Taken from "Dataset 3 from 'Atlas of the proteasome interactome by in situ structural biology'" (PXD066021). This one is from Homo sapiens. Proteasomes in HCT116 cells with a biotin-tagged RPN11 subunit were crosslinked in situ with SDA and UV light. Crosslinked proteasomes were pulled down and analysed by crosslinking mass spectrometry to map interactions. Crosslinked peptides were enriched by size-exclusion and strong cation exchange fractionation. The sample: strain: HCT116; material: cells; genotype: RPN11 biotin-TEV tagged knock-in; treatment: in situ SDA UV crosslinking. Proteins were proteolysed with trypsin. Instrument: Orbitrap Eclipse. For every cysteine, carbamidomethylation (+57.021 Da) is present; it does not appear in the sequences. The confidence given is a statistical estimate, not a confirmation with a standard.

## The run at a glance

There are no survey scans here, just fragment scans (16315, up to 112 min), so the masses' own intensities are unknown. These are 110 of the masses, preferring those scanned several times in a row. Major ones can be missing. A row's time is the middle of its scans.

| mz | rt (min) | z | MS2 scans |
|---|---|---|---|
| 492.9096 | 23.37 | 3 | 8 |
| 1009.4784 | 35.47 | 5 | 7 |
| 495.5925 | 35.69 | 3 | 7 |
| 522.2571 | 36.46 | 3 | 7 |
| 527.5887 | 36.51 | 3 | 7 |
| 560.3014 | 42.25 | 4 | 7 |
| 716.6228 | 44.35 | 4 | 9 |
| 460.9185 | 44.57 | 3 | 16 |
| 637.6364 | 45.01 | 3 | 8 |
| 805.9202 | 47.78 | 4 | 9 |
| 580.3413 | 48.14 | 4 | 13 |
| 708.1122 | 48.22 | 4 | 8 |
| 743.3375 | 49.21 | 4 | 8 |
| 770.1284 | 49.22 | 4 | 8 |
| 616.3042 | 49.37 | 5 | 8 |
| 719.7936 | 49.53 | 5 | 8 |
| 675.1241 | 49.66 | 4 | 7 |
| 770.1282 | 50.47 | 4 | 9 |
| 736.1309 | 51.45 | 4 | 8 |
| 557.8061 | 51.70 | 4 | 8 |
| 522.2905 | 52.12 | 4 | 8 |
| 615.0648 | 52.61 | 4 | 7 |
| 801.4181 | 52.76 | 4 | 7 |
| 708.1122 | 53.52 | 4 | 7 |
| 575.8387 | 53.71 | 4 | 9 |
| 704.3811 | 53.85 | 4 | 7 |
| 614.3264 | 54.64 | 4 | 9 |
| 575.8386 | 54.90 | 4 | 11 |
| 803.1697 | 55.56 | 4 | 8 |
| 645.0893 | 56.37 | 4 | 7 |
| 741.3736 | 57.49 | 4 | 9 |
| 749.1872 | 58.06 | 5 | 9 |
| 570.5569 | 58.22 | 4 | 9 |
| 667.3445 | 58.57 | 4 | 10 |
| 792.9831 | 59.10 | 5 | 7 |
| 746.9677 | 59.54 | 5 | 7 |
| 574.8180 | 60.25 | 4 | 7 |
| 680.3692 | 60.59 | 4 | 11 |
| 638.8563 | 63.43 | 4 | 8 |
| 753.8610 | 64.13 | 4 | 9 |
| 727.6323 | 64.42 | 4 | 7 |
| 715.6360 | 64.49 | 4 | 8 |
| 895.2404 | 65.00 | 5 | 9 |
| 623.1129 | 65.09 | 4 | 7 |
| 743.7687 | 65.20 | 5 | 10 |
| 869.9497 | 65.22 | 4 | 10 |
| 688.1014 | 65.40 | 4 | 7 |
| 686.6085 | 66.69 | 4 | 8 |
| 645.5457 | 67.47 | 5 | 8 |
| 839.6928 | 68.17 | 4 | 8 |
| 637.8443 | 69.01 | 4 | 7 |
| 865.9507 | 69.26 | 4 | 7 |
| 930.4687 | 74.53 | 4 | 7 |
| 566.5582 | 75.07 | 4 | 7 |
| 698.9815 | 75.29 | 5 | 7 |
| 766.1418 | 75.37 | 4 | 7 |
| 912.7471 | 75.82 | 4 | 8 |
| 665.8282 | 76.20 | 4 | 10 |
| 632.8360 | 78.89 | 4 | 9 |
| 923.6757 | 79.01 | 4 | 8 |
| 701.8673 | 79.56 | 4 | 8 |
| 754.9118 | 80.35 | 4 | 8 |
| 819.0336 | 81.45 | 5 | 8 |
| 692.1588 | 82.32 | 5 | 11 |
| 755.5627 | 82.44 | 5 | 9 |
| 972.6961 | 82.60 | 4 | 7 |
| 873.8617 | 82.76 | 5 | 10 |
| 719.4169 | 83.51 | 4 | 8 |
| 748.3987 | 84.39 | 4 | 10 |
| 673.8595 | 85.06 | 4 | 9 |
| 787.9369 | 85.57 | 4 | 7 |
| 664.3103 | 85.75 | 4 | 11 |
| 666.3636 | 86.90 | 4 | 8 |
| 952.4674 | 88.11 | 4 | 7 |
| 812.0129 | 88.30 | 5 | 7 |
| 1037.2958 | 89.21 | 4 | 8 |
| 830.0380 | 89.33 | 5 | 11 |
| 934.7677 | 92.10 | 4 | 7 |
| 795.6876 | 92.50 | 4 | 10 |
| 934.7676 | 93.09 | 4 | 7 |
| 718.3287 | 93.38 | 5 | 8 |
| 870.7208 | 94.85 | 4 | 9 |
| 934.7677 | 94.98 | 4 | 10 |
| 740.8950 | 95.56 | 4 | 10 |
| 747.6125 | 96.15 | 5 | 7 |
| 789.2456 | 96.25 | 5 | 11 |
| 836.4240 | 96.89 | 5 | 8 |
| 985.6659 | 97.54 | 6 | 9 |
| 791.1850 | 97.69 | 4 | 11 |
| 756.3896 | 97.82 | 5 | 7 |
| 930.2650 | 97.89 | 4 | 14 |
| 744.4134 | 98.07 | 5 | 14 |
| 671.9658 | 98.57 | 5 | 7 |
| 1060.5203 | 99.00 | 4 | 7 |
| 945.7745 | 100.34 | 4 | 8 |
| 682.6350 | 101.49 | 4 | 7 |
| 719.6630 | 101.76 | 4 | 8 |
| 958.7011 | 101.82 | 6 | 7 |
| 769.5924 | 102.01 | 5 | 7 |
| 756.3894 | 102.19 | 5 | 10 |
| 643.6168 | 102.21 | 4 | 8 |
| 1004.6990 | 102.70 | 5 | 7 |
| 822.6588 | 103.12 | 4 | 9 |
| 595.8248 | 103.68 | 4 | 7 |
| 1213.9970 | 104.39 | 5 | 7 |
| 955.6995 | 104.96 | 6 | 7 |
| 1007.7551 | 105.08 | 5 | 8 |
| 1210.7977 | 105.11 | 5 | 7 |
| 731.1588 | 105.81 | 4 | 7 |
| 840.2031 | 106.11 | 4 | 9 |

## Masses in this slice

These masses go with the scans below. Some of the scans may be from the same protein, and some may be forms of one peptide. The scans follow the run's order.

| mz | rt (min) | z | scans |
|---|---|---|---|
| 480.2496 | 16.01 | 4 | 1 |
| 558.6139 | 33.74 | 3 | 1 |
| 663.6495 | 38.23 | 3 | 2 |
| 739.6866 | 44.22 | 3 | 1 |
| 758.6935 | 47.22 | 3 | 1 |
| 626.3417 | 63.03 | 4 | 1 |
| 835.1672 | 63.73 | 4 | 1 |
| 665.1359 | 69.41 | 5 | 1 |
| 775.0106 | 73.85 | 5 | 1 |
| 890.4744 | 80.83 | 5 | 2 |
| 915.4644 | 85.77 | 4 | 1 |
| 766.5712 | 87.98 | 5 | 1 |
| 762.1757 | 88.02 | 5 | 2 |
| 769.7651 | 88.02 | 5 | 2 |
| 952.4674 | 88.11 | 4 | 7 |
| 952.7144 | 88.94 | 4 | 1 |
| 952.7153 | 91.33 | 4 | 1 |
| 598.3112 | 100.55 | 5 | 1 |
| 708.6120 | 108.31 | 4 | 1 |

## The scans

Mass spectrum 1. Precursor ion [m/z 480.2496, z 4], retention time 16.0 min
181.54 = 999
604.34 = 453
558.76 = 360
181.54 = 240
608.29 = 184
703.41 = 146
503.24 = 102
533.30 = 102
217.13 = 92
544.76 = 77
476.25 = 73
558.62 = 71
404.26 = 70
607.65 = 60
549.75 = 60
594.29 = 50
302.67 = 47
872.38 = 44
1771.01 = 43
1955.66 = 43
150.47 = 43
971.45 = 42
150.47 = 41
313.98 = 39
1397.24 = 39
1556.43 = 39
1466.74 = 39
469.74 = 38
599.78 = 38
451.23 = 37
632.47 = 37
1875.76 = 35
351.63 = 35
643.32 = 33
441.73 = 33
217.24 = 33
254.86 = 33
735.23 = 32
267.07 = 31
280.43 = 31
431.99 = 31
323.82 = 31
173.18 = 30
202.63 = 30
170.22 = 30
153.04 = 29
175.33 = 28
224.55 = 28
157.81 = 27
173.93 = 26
Marked peaks: 604.34 y5; 558.76 b10^2; 608.29 b11^2; 703.41 y6; 533.30 y4; 217.13 a2; 558.62 y15^3; 404.26 y3; 607.65 y16^3; 549.75 b10-H2O^2; 302.67 y5^2; 599.78 b11-NH3^2; 202.63 y3^2
Suggested sequence: PFDNSSRPSQVVAETRK (90%)

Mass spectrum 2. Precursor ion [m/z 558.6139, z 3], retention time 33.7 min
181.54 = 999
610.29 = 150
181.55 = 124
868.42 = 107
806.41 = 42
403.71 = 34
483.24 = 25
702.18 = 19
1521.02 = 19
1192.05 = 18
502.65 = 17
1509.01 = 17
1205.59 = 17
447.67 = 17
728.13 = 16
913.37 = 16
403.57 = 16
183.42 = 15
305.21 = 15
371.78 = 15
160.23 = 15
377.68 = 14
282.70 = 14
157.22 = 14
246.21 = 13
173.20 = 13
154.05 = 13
Marked peaks: 610.29 y5; 868.42 b8; 806.41 y7; 403.71 y7^2; 483.24 b9^2
Suggested sequence: KGAVYSFDPVGSYQR (60%); or something else (40%)

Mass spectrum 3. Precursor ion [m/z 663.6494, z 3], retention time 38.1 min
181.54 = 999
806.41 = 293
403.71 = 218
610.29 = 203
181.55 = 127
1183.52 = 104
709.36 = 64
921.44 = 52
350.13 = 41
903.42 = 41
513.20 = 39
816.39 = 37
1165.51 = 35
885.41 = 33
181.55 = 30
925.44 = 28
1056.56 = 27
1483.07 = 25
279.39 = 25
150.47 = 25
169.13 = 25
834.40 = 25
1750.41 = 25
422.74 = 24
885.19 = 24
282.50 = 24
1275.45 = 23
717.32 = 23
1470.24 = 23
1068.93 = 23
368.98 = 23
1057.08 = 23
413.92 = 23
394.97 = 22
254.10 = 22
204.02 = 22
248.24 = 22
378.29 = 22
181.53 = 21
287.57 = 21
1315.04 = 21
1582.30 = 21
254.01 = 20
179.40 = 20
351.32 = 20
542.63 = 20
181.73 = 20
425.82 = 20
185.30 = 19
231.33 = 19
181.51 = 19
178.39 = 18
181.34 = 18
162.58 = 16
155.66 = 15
Marked peaks: 806.41 y7; 403.71 y7^2; 610.29 y5; 1183.52 b11; 709.36 y6; 921.44 b9; 350.13 internal-SFD; 903.42 b9-H2O; 513.20 internal-YSFD; 816.39 b8-H2O; 1165.51 b11-H2O; 834.40 b8
Suggested sequence: EEGKGAVYSFDPVGSYQR (90%)

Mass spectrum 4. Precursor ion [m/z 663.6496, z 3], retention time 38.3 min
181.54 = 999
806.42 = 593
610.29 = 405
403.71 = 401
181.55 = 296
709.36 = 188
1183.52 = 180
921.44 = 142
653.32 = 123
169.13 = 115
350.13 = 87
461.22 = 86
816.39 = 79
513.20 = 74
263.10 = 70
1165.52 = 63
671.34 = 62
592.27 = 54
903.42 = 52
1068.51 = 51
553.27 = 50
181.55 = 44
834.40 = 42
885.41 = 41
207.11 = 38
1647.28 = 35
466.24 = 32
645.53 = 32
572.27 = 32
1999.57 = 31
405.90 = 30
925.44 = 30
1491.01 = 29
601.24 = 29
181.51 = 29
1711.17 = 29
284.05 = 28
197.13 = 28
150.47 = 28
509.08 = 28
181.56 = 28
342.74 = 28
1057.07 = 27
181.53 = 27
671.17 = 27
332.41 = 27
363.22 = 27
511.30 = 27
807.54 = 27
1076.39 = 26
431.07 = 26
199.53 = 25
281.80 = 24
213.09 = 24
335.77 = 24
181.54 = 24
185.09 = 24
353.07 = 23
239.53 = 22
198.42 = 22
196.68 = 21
Same precursor as scan 3 and at about the same time. The peaks in common include that scan's b8, b9, b11, y5, y6, y7 and y7^2.
Marked peaks: 806.42 y7; 610.29 y5; 403.71 y7^2; 709.36 y6; 1183.52 b11; 921.44 b9; 653.32 b7-H2O; 169.13 internal-PV-CO; 350.13 internal-SFD; 461.22 b9^2; 816.39 b8-H2O; 513.20 internal-YSFD; 263.10 internal-FD; 1165.52 b11-H2O; 671.34 b7; 592.27 b11^2; 903.42 b9-H2O; 1068.51 b10; 553.27 y4; 834.40 b8; 466.24 y3; 572.27 b6; 197.13 internal-PV; 213.09 internal-DP; 185.09 internal-DP-CO
Suggested sequence: EEGKGAVYSFDPVGSYQR (99%)

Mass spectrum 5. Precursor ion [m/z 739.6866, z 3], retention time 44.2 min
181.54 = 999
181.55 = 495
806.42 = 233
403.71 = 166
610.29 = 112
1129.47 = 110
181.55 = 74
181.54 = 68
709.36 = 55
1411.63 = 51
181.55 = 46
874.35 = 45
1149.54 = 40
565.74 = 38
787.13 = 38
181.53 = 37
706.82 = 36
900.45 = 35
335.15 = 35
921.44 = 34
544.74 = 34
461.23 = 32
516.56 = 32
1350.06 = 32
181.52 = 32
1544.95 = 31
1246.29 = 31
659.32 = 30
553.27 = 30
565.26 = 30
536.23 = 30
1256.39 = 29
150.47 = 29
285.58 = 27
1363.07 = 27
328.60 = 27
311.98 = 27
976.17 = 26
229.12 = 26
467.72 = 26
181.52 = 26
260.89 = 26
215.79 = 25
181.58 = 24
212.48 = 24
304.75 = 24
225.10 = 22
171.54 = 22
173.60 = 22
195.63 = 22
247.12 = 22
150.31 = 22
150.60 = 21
Compared with scan 4, this peptide measures about 228.11 Da heavier. Recurring here: scan 4's y4, y5, y6, y7 and y7^2. Shifted by that mass: scan 4's b9 to 1149.54 (b11 here), b11 to 1411.63 (b13 here).
Marked peaks: 806.42 y7; 403.71 y7^2; 610.29 y5; 709.36 y6; 1411.63 b13; 1149.54 b11; 921.44 y8; 461.23 y8^2; 553.27 y4; 229.12 b2
Suggested sequence: LDEEGKGAVYSFDPVGSYQR (90%)

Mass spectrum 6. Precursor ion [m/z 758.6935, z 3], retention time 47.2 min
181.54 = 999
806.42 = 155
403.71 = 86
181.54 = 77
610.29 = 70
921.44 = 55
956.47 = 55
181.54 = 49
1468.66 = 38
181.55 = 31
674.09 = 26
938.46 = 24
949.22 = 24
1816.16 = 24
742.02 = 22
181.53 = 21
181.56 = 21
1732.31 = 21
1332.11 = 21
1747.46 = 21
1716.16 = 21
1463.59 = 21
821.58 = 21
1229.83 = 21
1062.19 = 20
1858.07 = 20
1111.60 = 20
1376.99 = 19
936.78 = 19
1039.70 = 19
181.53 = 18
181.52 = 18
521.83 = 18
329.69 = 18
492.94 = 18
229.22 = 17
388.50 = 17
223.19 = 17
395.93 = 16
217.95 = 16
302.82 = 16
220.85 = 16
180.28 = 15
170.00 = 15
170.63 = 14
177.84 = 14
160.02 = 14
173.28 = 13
Relative to scan 5, the neutral mass is about 57.02 Da heavier. The peaks in common include that scan's y5, y7, y7^2 and y8. Shifted by that mass: that scan's b13 to 1468.66 (b14 here).
Marked peaks: 806.42 y7; 403.71 y7^2; 610.29 y5; 921.44 y8; 956.47 b10; 1468.66 b14; 938.46 b10-H2O
Suggested sequence: GLDEEGKGAVYSFDPVGSYQR (60%); or something else (40%)

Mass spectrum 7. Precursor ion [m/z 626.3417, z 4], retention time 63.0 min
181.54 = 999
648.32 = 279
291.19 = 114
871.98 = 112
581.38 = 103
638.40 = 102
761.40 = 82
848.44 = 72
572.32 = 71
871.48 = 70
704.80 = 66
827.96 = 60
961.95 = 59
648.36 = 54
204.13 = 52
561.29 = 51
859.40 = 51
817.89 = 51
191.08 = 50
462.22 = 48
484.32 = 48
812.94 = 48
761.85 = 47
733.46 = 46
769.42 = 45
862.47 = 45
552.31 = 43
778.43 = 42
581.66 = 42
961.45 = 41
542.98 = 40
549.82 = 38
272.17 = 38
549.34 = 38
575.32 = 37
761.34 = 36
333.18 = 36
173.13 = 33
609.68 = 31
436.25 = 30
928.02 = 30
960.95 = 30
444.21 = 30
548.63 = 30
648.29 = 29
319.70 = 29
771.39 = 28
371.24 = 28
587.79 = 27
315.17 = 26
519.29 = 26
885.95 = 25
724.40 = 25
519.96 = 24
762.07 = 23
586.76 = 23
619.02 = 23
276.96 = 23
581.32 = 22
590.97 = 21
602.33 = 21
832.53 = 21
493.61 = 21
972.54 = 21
Marked peaks: 648.32 y6; 871.98 b17^2 13C; 761.40 y7; 848.44 y8; 871.48 b17^2; 827.96 b16^2; 204.13 y2; 561.29 y5; 462.22 y4; 733.46 b8; 769.42 b15-H2O^2; 862.47 b17-H2O^2; 552.31 b16^3; 778.43 b15^2; 581.66 b17^3 13C; 549.82 b11^2; 549.34 b6; 333.18 y3; 436.25 b5; 928.02 b18^2; 444.21 y4-H2O; 771.39 y14^2; 315.17 y3-H2O; 519.29 b15^3; 619.02 b18^3; 581.32 b17^3; 832.53 b9
Suggested sequence: PPLGALLAVEHVKDDVSISVEEGK (99%)

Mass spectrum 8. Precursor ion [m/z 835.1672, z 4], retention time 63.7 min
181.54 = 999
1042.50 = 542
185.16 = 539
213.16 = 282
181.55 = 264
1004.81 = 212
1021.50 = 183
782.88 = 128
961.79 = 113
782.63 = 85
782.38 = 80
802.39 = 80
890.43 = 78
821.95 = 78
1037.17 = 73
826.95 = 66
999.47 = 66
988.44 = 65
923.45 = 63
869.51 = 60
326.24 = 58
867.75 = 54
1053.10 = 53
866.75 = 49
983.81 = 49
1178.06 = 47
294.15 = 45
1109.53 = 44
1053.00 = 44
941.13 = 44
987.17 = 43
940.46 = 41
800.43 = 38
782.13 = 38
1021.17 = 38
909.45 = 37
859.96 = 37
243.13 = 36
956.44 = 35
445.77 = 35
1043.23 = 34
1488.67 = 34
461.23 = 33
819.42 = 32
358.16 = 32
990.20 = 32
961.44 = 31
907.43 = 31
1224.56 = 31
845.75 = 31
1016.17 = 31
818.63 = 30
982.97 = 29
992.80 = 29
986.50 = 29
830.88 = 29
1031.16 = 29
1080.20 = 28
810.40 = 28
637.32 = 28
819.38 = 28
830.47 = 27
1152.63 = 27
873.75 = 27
Marked peaks: 1042.50 y26^3; 185.16 a2; 213.16 b2; 1004.81 y25^3; 782.88 y26^4 13C3; 961.79 y24^3; 782.63 y26^4 13C2; 782.38 y26^4 13C; 890.43 y22^3; 988.44 y16^2; 923.45 y23^3; 326.24 b3; 866.75 y21^3; 294.15 y2; 782.13 y26^4; 956.44 y16-CH4SO^2; 1488.67 y12; 461.23 y7^2; 358.16 internal-LED; 1224.56 y10; 1080.20 y27^3; 810.40 y27^4; 637.32 y5
Suggested sequence: VILEDVAMLHIKPDQFTYTSDHFETIM[Oxidation]K (90%)

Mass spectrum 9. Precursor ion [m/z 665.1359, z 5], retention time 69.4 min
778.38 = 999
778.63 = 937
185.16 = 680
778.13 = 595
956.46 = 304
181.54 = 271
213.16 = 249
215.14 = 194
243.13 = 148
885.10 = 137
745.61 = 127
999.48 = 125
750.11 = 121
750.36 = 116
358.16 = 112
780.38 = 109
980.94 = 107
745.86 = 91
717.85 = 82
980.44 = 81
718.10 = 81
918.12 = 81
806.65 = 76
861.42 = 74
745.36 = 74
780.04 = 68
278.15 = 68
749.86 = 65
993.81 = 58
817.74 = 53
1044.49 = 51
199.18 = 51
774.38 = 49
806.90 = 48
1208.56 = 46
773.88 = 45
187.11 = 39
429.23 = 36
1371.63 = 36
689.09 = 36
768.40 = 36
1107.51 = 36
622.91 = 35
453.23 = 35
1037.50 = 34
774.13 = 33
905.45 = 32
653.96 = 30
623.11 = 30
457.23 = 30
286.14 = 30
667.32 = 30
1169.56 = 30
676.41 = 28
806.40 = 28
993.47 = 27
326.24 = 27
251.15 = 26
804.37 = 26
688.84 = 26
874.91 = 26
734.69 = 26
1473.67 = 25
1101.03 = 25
Relative to scan 8, the neutral mass is about 16.00 Da lighter. Recurring here: scan 8's b2 and b3. Shifted by that mass, divided by the ion's charge: scan 8's y2 to 278.15, y7^2 to 453.23, y10 to 1208.56, y16^2 to 980.44, y21^3 to 861.42.
Marked peaks: 185.16 a2; 956.46 y24^3; 213.16 b2; 885.10 y22^3; 999.48 y25^3; 358.16 internal-LED; 780.38 y19^3 13C; 980.94 y16^2 13C; 980.44 y16^2; 918.12 y23^3; 861.42 y21^3; 780.04 y19^3; 278.15 y2; 817.74 y20^3; 1044.49 y17^2; 1208.56 y10; 1371.63 y11; 768.40 y6; 1107.51 y9; 453.23 y7^2; 905.45 y7; 653.96 y16^3; 457.23 internal-LEDV; 286.14 internal-DVA; 1169.56 y19^2; 806.40 b21^3; 326.24 b3; 1101.03 y18^2
Suggested sequence: VILEDVAMLHIKPDQFTYTSDHFETIMK (99%)

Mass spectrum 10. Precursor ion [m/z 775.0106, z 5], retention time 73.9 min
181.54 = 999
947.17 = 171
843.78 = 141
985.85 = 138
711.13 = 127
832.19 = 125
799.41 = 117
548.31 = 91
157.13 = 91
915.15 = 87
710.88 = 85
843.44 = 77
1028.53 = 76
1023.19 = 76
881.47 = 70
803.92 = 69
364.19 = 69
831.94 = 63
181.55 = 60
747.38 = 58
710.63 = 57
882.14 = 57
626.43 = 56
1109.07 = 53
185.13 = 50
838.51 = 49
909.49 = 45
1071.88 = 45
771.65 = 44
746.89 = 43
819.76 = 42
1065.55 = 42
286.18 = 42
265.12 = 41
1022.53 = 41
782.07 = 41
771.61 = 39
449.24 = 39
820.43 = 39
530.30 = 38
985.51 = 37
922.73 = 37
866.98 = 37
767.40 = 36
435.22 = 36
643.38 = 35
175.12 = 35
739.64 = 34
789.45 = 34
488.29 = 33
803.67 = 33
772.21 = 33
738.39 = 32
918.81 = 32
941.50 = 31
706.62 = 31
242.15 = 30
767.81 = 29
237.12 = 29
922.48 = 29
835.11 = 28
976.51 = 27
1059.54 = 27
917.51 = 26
Marked peaks: 947.17 y24^3; 843.78 y21^3 13C; 548.31 b5; 157.13 a2; 843.44 y21^3; 364.19 internal-TYV; 747.38 y12^2 13C; 626.43 y5; 185.13 b2; 838.51 y7; 746.89 y12^2; 819.76 y20^3; 286.18 b3; 782.07 y19^3; 771.61 p-NH3^5; 449.24 b4; 530.30 b5-H2O; 985.51 y25^3; 643.38 b6-H2O; 175.12 y1; 789.45 b7; 488.29 y8^2; 917.51 b8
Suggested sequence: ALTYVIQQDPTLALQHQMTIIECLDHPDPIIKR (90%)

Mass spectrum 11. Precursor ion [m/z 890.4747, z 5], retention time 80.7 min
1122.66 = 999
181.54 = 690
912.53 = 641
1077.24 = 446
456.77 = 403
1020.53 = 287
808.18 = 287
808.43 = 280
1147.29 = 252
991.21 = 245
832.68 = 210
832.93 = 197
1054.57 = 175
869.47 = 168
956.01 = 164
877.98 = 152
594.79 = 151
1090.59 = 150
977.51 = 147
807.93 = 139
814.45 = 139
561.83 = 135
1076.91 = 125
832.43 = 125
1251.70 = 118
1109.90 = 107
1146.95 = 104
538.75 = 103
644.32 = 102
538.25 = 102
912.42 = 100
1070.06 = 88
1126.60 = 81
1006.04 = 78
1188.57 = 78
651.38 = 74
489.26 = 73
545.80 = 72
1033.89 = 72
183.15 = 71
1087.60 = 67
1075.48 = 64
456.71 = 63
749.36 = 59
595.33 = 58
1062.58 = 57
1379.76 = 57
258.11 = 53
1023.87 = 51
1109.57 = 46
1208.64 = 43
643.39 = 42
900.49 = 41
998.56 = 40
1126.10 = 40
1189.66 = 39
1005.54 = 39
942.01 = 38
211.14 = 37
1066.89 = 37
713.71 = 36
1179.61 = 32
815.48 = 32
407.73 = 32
Marked peaks: no ion series assigned
Suggested sequence: no reliable match

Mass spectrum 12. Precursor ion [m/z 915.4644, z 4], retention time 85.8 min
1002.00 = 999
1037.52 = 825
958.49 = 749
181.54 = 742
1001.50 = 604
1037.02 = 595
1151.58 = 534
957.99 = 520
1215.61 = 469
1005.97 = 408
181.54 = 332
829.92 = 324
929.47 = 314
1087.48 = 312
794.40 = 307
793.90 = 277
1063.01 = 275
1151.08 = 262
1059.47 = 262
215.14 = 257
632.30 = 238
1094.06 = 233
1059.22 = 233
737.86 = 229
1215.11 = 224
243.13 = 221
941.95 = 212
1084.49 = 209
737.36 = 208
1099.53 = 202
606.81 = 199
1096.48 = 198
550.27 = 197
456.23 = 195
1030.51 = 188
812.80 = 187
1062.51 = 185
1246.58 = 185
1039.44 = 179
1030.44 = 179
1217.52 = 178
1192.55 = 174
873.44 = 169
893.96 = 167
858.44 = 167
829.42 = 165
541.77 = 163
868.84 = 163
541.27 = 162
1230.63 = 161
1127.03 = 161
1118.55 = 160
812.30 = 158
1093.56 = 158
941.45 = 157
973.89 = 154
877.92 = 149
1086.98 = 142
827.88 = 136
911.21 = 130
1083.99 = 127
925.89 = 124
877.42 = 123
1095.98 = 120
Marked peaks: 1002.00 y18^2 13C; 1037.52 y19^2 13C; 958.49 y17^2 13C; 1001.50 y18^2; 1037.02 y19^2; 1151.58 y21^2 13C; 957.99 y17^2; 1215.61 y22^2 13C; 829.92 b15^2 13C; 929.47 b8; 794.40 b14^2 13C; 793.90 b14^2; 1151.08 y21^2; 632.30 b5; 1094.06 y20^2 13C; 737.86 b13^2 13C; 1215.11 y22^2; 737.36 b13^2; 1099.53 b10-H2O; 606.81 b11-H2O^2; 550.27 b10-H2O^2; 456.23 b8-H2O^2; 1030.51 b9; 1246.58 y9; 893.96 y15^2; 858.44 y14^2; 829.42 b15^2; 1230.63 b11; 1093.56 y20^2; 911.21 p-NH3^4
Suggested sequence: RAPCFPTVTSLQDLASGAALAATIHCYCPQLLR (90%)

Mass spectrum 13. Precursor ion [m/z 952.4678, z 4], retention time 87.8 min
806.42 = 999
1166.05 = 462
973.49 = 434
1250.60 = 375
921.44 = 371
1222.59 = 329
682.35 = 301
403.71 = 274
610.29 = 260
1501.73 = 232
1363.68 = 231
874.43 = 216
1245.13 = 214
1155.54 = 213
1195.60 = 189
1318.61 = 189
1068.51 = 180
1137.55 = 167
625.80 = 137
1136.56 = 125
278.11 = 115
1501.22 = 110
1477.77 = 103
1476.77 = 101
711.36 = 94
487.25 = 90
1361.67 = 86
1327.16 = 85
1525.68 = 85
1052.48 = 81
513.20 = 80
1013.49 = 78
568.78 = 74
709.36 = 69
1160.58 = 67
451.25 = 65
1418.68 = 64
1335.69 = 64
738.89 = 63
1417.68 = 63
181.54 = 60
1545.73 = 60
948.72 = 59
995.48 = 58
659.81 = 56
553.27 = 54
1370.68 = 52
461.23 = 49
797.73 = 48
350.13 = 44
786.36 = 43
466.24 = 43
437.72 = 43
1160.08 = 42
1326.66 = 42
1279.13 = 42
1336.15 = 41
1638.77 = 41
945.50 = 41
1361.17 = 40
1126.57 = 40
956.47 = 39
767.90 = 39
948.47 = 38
Against scan 5, this peptide measures about 1589.80 Da heavier. Recurring here: that scan's y4, y5, y6, y7, y7^2, y8 and y8^2.
Marked peaks: 806.42 y7; 1166.05 y22^2; 973.49 b7; 1250.60 b9; 921.44 y8; 1222.59 y23^2; 682.35 b10^2; 403.71 y7^2; 610.29 y5; 1501.73 b26^2 13C; 1363.68 b10; 874.43 b6; 1245.13 b22^2; 1155.54 y10; 1195.60 b21^2; 1318.61 y11; 1068.51 y9; 1137.55 y21^2; 625.80 b9^2; 1136.56 b8; 278.11 internal-YN; 1501.22 b26^2; 1477.77 b11 13C; 1476.77 b11; 711.36 b5; 487.25 b7^2; 1361.67 b24-NH3^2; 1327.16 b23^2 13C; 1052.48 y19^2; 513.20 internal-YSFD; 568.78 b8^2; 709.36 y6; 1160.58 b20^2 13C; 451.25 b3; 1418.68 y12 13C; 1335.69 a10; 738.89 b11^2; 1417.68 y12; 1545.73 y14; 659.81 y11^2; 553.27 y4; 461.23 y8^2; 350.13 internal-SFD; 466.24 y3; 437.72 b6^2; 1160.08 b20^2; 1326.66 b23^2; 1279.13 y24^2; 1336.15 y25^2; 945.50 a7; 1361.17 b24-H2O^2; 956.47 b7-NH3
Suggested sequence: RFFPYYVYNIIGGLDEEGKGAVYSFDPVGSYQR (99%)

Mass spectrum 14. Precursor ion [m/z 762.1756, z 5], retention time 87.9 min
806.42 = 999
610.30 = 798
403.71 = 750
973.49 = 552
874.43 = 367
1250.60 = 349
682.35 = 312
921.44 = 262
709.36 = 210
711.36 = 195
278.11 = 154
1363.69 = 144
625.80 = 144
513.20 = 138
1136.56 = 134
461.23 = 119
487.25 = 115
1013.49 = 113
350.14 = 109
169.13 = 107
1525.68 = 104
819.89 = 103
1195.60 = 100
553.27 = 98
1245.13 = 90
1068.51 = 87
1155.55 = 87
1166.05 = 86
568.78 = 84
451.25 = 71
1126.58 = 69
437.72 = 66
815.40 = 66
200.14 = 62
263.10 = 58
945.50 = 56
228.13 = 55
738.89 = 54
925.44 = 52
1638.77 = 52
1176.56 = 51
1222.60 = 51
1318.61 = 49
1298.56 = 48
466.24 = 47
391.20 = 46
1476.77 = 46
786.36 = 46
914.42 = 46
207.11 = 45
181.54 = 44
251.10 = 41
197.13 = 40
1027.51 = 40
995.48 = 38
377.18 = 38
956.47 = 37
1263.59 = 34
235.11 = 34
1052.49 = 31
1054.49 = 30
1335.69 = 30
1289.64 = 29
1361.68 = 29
Same neutral mass as scan 13, at another charge and at about the same time. The peaks in common include scan 13's y8, y8^2, y9, y10, y11, y19^2, y22^2 and y23^2.
Marked peaks: 806.42 y7; 610.30 y5; 403.71 y7^2; 973.49 b7; 874.43 b6; 1250.60 b9; 682.35 b10^2; 921.44 y8; 709.36 y6; 711.36 b5; 278.11 internal-YN; 1363.69 b10; 625.80 b9^2; 513.20 internal-YSFD; 1136.56 b8; 461.23 y8^2; 487.25 b7^2; 350.14 internal-SFD; 169.13 internal-PV-CO; 1195.60 b21^2; 553.27 y4; 1245.13 b22^2; 1068.51 y9; 1155.55 y10; 1166.05 y22^2; 568.78 b8^2; 451.25 b3; 437.72 b6^2; 815.40 y23^3; 200.14 internal-NI-CO; 263.10 internal-FD; 945.50 a7; 228.13 internal-NI; 738.89 b11^2; 1222.60 y23^2; 1318.61 y11; 466.24 y3; 391.20 internal-YNI; 1476.77 b11; 207.11 internal-SF-CO; 251.10 internal-YS; 197.13 internal-PV; 377.18 internal-VYN; 956.47 b7-NH3; 235.11 internal-SF; 1052.49 y19^2; 1335.69 a10; 1361.68 b24-NH3^2
Suggested sequence: RFFPYYVYNIIGGLDEEGKGAVYSFDPVGSYQR (99%)

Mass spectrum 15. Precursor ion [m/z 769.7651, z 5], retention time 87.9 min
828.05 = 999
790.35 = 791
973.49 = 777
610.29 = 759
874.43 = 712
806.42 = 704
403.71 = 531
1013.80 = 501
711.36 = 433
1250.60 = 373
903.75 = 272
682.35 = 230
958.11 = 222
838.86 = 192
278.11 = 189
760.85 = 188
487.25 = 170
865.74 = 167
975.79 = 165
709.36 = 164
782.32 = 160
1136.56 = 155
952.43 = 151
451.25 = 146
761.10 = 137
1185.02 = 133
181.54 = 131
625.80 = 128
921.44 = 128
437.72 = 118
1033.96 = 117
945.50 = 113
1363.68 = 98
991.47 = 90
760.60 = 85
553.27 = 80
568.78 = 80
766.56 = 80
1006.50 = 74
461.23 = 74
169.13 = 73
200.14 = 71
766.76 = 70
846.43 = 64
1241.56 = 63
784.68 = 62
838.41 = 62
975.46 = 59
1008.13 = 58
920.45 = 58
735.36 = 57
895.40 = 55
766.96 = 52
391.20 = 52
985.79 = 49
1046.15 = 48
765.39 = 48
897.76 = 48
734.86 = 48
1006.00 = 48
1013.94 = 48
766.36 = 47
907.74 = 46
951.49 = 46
Marked peaks: 828.05 y23^3; 790.35 y22^3; 973.49 b7; 610.29 y5; 874.43 b6; 806.42 y7; 403.71 y7^2; 1013.80 b26^3; 711.36 b5; 1250.60 b9; 903.75 y25^3; 682.35 b10^2; 958.11 y26^3; 278.11 internal-YN; 487.25 b7^2; 865.74 y24^3; 975.79 b25^3 13C; 709.36 y6; 1136.56 b8; 451.25 b3; 1185.02 y22^2; 625.80 b9^2; 921.44 y8; 437.72 b6^2; 945.50 a7; 1363.68 b10; 553.27 y4; 568.78 b8^2; 766.56 p-NH3^5 13C; 461.23 y8^2; 766.76 p-NH3^5 13C2; 846.43 a6; 1241.56 y23^2; 975.46 b25^3; 766.96 p-NH3^5 13C3; 391.20 internal-YNI; 1046.15 b27^3; 1013.94 y18^2; 766.36 p-NH3^5
Suggested sequence: RFFPYYVYNIIGGLDEEGKGAVYSFDPVGSYQR with a calcium ion in place of two protons (+37.947 Da) (unlocalised) (40%); or something else (60%)

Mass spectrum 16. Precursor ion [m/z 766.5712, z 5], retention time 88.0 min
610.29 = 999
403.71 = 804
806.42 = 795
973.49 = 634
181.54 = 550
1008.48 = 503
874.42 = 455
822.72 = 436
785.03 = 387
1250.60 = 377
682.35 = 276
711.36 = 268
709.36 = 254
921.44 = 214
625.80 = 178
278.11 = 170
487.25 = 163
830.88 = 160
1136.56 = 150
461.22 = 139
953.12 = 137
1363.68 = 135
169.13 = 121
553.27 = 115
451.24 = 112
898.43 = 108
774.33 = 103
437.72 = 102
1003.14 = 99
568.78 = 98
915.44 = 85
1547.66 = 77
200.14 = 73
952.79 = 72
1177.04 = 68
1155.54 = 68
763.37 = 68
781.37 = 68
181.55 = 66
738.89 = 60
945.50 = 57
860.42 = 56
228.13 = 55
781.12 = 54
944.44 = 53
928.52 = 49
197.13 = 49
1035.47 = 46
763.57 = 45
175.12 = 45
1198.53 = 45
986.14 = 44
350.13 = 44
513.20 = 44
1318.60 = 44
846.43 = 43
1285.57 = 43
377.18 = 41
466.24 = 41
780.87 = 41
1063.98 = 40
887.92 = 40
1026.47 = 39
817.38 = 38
Against scan 13, the neutral mass is about 21.98 Da heavier. The peaks in common include scan 13's y5, y6, y7, y7^2, y8, y8^2, y10 and y11. Shifted by that mass, divided by the ion's charge: that scan's y22^2 to 1177.04.
Marked peaks: 610.29 y5; 403.71 y7^2; 806.42 y7; 973.49 b7; 1008.48 b26^3; 874.42 b6; 822.72 y23^3; 785.03 y22^3; 1250.60 b9; 682.35 b10^2; 711.36 b5; 709.36 y6; 921.44 y8; 625.80 b9^2; 278.11 internal-YN; 487.25 b7^2; 1136.56 b8; 461.22 y8^2; 953.12 y26^3 13C; 1363.68 b10; 169.13 internal-PV-CO; 553.27 y4; 451.24 b3; 898.43 y25^3; 437.72 b6^2; 568.78 b8^2; 200.14 internal-NI-CO; 952.79 y26^3; 1177.04 y22^2; 1155.54 y10; 738.89 b11^2; 945.50 a7; 860.42 y24^3; 228.13 internal-NI; 197.13 internal-PV; 175.12 y1; 350.13 internal-SFD; 513.20 internal-YSFD; 1318.60 y11; 846.43 a6; 377.18 internal-VYN; 466.24 y3
Suggested sequence: RFFPYYVYNIIGGLDEEGKGAVYSFDPVGSYQR + a sodium ion in place of a proton (+21.982 Da) (site open) (90%)

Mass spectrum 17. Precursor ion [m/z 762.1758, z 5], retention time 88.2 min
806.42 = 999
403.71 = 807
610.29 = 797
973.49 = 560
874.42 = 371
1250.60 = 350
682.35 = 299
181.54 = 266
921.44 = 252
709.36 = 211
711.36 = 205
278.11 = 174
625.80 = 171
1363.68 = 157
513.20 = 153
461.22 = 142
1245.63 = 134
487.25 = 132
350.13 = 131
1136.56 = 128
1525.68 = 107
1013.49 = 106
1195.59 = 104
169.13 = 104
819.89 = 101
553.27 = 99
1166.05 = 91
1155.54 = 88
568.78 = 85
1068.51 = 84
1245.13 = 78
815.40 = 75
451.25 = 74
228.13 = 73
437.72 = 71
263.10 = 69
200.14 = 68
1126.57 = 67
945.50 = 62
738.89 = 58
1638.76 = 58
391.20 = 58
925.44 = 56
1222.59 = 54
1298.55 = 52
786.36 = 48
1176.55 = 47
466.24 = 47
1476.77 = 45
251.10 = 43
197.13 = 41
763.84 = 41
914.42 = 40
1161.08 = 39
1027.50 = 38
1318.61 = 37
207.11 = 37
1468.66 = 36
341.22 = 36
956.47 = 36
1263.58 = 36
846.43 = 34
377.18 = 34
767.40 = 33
The same neutral mass as scan 13, in a different charge state and at about the same time. The peaks in common include that scan's y7^2, y8, y8^2, y9, y10, y11, y22^2 and y23^2.
Marked peaks: 806.42 y7; 403.71 y7^2; 610.29 y5; 973.49 b7; 874.42 b6; 1250.60 b9; 682.35 b10^2; 921.44 y8; 709.36 y6; 711.36 b5; 278.11 internal-YN; 625.80 b9^2; 1363.68 b10; 513.20 internal-YSFD; 461.22 y8^2; 1245.63 b22^2 13C; 487.25 b7^2; 350.13 internal-SFD; 1136.56 b8; 1195.59 b21^2; 169.13 internal-PV-CO; 553.27 y4; 1166.05 y22^2; 1155.54 y10; 568.78 b8^2; 1068.51 y9; 1245.13 b22^2; 815.40 y23^3; 451.25 b3; 228.13 internal-NI; 437.72 b6^2; 263.10 internal-FD; 200.14 internal-NI-CO; 945.50 a7; 738.89 b11^2; 391.20 internal-YNI; 1222.59 y23^2; 466.24 y3; 1476.77 b11; 251.10 internal-YS; 197.13 internal-PV; 1318.61 y11; 341.22 internal-NII; 956.47 b7-NH3; 846.43 a6; 377.18 internal-VYN; 767.40 b12^2
Suggested sequence: RFFPYYVYNIIGGLDEEGKGAVYSFDPVGSYQR (99%)

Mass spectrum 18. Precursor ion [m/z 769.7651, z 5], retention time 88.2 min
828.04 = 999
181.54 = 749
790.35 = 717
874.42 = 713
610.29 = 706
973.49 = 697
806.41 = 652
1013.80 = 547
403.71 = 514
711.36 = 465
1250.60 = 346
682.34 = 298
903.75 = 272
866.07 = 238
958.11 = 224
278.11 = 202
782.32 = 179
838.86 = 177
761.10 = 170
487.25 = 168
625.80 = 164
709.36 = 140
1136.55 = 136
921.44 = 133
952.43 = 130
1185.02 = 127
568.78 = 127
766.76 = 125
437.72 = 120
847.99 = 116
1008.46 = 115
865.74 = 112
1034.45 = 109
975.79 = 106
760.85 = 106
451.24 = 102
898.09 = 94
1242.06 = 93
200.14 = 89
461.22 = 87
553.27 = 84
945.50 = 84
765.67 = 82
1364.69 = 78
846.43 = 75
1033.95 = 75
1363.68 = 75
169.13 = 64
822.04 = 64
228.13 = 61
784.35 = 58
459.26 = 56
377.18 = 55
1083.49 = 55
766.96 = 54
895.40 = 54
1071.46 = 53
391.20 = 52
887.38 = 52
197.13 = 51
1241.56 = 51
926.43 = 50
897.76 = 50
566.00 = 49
Marked peaks: 828.04 y23^3; 790.35 y22^3; 874.42 b6; 610.29 y5; 973.49 b7; 806.41 y7; 1013.80 b26^3; 403.71 y7^2; 711.36 b5; 1250.60 b9; 682.34 b10^2; 903.75 y25^3; 866.07 y24^3 13C; 958.11 y26^3; 278.11 internal-YN; 487.25 b7^2; 625.80 b9^2; 709.36 y6; 1136.55 b8; 921.44 y8; 1185.02 y22^2; 568.78 b8^2; 437.72 b6^2; 865.74 y24^3; 451.24 b3; 1242.06 y23^2 13C; 200.14 internal-NI-CO; 461.22 y8^2; 553.27 y4; 945.50 a7; 1364.69 b10 13C; 846.43 a6; 1363.68 b10; 169.13 internal-PV-CO; 228.13 internal-NI; 377.18 internal-VYN; 1071.46 y19^2; 391.20 internal-YNI; 197.13 internal-PV; 1241.56 y23^2; 926.43 b24^3
Suggested sequence: RFFPYYVYNIIGGLDEEGKGAVYSFDPVGSYQR + a calcium ion in place of two protons (+37.947 Da) (site open) (40%); or something else (60%)

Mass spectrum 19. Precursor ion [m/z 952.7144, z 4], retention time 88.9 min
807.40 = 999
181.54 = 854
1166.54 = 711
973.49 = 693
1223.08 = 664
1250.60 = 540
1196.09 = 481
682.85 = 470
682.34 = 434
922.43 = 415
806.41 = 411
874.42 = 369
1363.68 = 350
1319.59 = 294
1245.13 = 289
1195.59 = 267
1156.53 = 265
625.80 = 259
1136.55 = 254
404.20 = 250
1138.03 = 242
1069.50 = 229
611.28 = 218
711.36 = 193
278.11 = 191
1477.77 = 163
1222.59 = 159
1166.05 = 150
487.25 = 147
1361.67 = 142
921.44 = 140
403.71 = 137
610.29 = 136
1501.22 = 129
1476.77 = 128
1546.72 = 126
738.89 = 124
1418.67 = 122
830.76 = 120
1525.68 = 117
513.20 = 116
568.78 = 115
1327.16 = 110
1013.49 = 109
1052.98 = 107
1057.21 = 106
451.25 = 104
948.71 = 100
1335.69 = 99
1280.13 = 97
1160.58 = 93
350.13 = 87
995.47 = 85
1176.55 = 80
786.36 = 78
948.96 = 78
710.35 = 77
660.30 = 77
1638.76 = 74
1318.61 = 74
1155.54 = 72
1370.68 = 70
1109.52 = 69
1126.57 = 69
Relative to scan 17, the neutral mass is about 0.99 Da heavier. Shared peaks include scan 17's b9, b9^2, b10, b10^2, b11, b11^2, b21^2 and b22^2. Shifted by that mass, divided by the ion's charge: that scan's y5 to 611.28, y6 to 710.35, y7 to 807.40, y7^2 to 404.20, y8 to 922.43.
Marked peaks: 807.40 y7; 1166.54 y22^2; 973.49 b7; 1223.08 y23^2; 1250.60 b9; 1196.09 b21^2 13C; 682.85 b10^2 13C; 682.34 b10^2; 922.43 y8; 874.42 b6; 1363.68 b10; 1319.59 y11; 1245.13 b22^2; 1195.59 b21^2; 1156.53 y10; 625.80 b9^2; 1136.55 b8; 404.20 y7^2; 1138.03 y21^2; 1069.50 y9; 611.28 y5; 711.36 b5; 278.11 internal-YN; 1477.77 b11 13C; 487.25 b7^2; 1361.67 b24-NH3^2; 1501.22 b26^2; 1476.77 b11; 1546.72 y14; 738.89 b11^2; 1418.67 y12; 513.20 internal-YSFD; 568.78 b8^2; 1052.98 y19^2; 451.25 b3; 1335.69 a10; 350.13 internal-SFD; 995.47 y18^2; 710.35 y6; 660.30 y11^2; 1109.52 y20^2
Suggested sequence: RFFPYYVYNIIGGLDEEGKGAVYSFDPVGSYQ[Deamidated]R (90%)

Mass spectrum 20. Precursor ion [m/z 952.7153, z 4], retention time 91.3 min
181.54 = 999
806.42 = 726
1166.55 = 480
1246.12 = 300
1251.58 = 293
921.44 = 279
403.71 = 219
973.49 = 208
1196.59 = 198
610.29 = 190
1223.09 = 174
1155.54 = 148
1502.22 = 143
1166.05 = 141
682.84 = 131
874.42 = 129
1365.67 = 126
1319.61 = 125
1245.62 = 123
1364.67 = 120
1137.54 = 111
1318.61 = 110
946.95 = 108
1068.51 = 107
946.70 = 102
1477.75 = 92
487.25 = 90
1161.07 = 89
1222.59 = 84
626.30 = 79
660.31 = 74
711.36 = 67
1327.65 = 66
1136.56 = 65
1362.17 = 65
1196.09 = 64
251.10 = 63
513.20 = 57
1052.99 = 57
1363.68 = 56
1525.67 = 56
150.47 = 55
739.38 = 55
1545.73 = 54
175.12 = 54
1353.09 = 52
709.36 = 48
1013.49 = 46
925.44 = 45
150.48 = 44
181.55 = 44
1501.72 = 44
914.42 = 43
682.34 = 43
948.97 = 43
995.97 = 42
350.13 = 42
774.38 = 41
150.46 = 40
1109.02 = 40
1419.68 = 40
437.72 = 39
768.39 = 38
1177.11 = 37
Same precursor as scan 19, but 2 min later. A modification may sit on another residue here, which would move the fragments between the two sites. Recurring here: that scan's b5, b6, b7, b7^2 and b8.
Marked peaks: 806.42 y7; 1246.12 b22^2 13C; 1251.58 b9; 921.44 y8; 403.71 y7^2; 973.49 b7; 610.29 y5; 1223.09 y23^2 13C; 1155.54 y10; 1502.22 b26^2 13C; 1166.05 y22^2; 682.84 b10^2; 874.42 b6; 1365.67 b10 13C; 1319.61 y11 13C; 1245.62 b22^2; 1364.67 b10; 1137.54 y21^2; 1318.61 y11; 1068.51 y9; 1477.75 b11; 487.25 b7^2; 1222.59 y23^2; 626.30 b9^2; 711.36 b5; 1327.65 y25-H2O^2; 1136.56 b8; 1362.17 b24-NH3^2; 1196.09 b21^2; 251.10 internal-YS; 513.20 internal-YSFD; 739.38 b11^2; 1545.73 y14; 175.12 y1; 709.36 y6; 1501.72 b26^2; 350.13 internal-SFD; 1109.02 y20^2; 437.72 b6^2
Suggested sequence: RFFPYYVYN[Deamidated]IIGGLDEEGKGAVYSFDPVGSYQR (98%)

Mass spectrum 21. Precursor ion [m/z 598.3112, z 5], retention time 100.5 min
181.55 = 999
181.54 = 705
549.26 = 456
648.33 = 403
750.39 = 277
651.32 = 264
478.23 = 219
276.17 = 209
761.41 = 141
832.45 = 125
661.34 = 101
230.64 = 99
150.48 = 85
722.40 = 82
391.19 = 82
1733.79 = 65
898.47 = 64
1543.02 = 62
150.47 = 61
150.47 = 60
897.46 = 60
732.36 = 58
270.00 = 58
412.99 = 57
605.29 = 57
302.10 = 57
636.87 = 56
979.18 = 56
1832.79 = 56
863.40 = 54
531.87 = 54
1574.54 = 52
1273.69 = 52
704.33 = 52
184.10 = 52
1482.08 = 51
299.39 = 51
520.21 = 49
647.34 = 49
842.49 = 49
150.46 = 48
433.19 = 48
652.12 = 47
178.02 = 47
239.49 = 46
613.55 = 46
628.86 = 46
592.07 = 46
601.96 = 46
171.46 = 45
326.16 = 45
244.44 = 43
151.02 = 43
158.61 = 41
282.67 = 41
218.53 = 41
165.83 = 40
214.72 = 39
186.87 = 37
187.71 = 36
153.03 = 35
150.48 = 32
Marked peaks: 549.26 y5; 648.33 y6; 750.39 b6; 651.32 b5; 478.23 y4; 276.17 y2; 761.41 y7; 832.45 y8; 661.34 b12-H2O^2; 722.40 a6; 391.19 y3; 898.47 b7 13C; 897.46 b7; 605.29 b11-NH3^2; 302.10 internal-GED; 326.16 b5^2
Suggested sequence: RFSPYVFNGGTILAIAGEDFAIVASDTR (90%)

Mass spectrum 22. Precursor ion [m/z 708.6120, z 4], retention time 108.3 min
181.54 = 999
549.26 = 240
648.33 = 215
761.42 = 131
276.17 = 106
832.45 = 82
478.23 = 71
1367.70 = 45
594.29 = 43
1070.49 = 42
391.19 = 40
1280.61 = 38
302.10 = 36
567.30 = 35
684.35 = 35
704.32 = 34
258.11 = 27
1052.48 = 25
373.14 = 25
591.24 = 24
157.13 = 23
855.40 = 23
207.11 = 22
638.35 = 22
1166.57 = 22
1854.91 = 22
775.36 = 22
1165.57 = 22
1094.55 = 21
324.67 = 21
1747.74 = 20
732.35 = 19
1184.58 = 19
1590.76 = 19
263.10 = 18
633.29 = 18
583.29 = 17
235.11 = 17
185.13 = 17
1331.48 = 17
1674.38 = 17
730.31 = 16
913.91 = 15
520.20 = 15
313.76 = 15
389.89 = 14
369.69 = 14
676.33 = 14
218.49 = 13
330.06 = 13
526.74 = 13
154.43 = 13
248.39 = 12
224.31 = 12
Compared with scan 21, this peptide measures about 156.10 Da lighter. The peaks in common include that scan's y2, y3, y4, y5, y6, y7 and y8. Moved by the same mass: scan 21's b6 to 594.29 (b5 here).
Marked peaks: 549.26 y5; 648.33 y6; 761.42 y7; 276.17 y2; 832.45 y8; 478.23 y4; 1367.70 b13; 594.29 b5; 1070.49 b10; 391.19 y3; 1280.61 y12; 302.10 internal-GED; 258.11 internal-AGE; 1052.48 b10-H2O; 373.14 internal-AGED; 157.13 internal-LA-CO; 855.40 b7; 207.11 a2; 1166.57 b11-H2O 13C; 1165.57 b11-H2O; 1094.55 y10; 324.67 y6^2; 263.10 internal-DF; 235.11 b2; 185.13 internal-LA; 676.33 y13^2
Suggested sequence: FSPYVFNGGTILAIAGEDFAIVASDTR (99%)

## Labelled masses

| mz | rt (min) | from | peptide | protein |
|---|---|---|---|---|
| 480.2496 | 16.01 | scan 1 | PFDNSSRPSQVVAETRK | EEF2 |
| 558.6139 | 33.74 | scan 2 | KGAVYSFDPVGSYQR (uncertain) | PSMB1, if the peptide is right |
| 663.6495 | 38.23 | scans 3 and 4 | EEGKGAVYSFDPVGSYQR | PSMB1 |
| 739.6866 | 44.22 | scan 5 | LDEEGKGAVYSFDPVGSYQR | PSMB1 |
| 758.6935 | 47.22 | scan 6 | GLDEEGKGAVYSFDPVGSYQR (uncertain) | PSMB1, if the peptide is right |
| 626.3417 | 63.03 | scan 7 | PPLGALLAVEHVKDDVSISVEEGK | EPRS1 |
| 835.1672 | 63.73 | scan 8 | VILEDVAMLHIKPDQFTYTSDHFETIM[Oxidation]K | EPRS1 |
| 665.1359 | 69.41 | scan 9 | VILEDVAMLHIKPDQFTYTSDHFETIMK | EPRS1 |
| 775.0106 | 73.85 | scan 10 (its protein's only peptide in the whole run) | ALTYVIQQDPTLALQHQMTIIECLDHPDPIIKR | AP4E1 (rests on one peptide) |
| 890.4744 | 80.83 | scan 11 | not assigned | - |
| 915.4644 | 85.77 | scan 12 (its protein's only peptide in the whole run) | RAPCFPTVTSLQDLASGAALAATIHCYCPQLLR | CAMSAP3 (rests on one peptide) |
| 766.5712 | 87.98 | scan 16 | RFFPYYVYNIIGGLDEEGKGAVYSFDPVGSYQR with a sodium ion in place of a proton (+21.982 Da); the site is not settled | PSMB1 |
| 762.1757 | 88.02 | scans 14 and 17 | RFFPYYVYNIIGGLDEEGKGAVYSFDPVGSYQR | PSMB1 |
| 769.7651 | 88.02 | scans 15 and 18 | RFFPYYVYNIIGGLDEEGKGAVYSFDPVGSYQR plus a calcium ion in place of two protons (+37.947 Da), site not determined (only a guess) | PSMB1, if the peptide is right |
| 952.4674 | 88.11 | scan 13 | RFFPYYVYNIIGGLDEEGKGAVYSFDPVGSYQR | PSMB1 |
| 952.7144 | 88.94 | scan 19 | RFFPYYVYNIIGGLDEEGKGAVYSFDPVGSYQ[Deamidated]R | PSMB1 |
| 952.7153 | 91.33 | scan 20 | RFFPYYVYN[Deamidated]IIGGLDEEGKGAVYSFDPVGSYQR | PSMB1 |
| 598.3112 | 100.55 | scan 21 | RFSPYVFNGGTILAIAGEDFAIVASDTR | PSMB1 |
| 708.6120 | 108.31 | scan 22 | FSPYVFNGGTILAIAGEDFAIVASDTR | PSMB1 |

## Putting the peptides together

- Scans 3, 4, 5, 13, 14, 16, 17, 19, 20, 21 and 22: 5 peptides of Proteasome subunit beta type-1 (PSMB1, P20618). These scans cover residues 29-56 and 128-160 of its 241 residues. Scans 2, 6, 15 and 18 may belong here too.
- Scans 7, 8 and 9: 2 peptides of Bifunctional glutamate/proline--tRNA ligase (EPRS1, P07814). These scans cover residues 13-36 and 251-278 of its 1512 residues.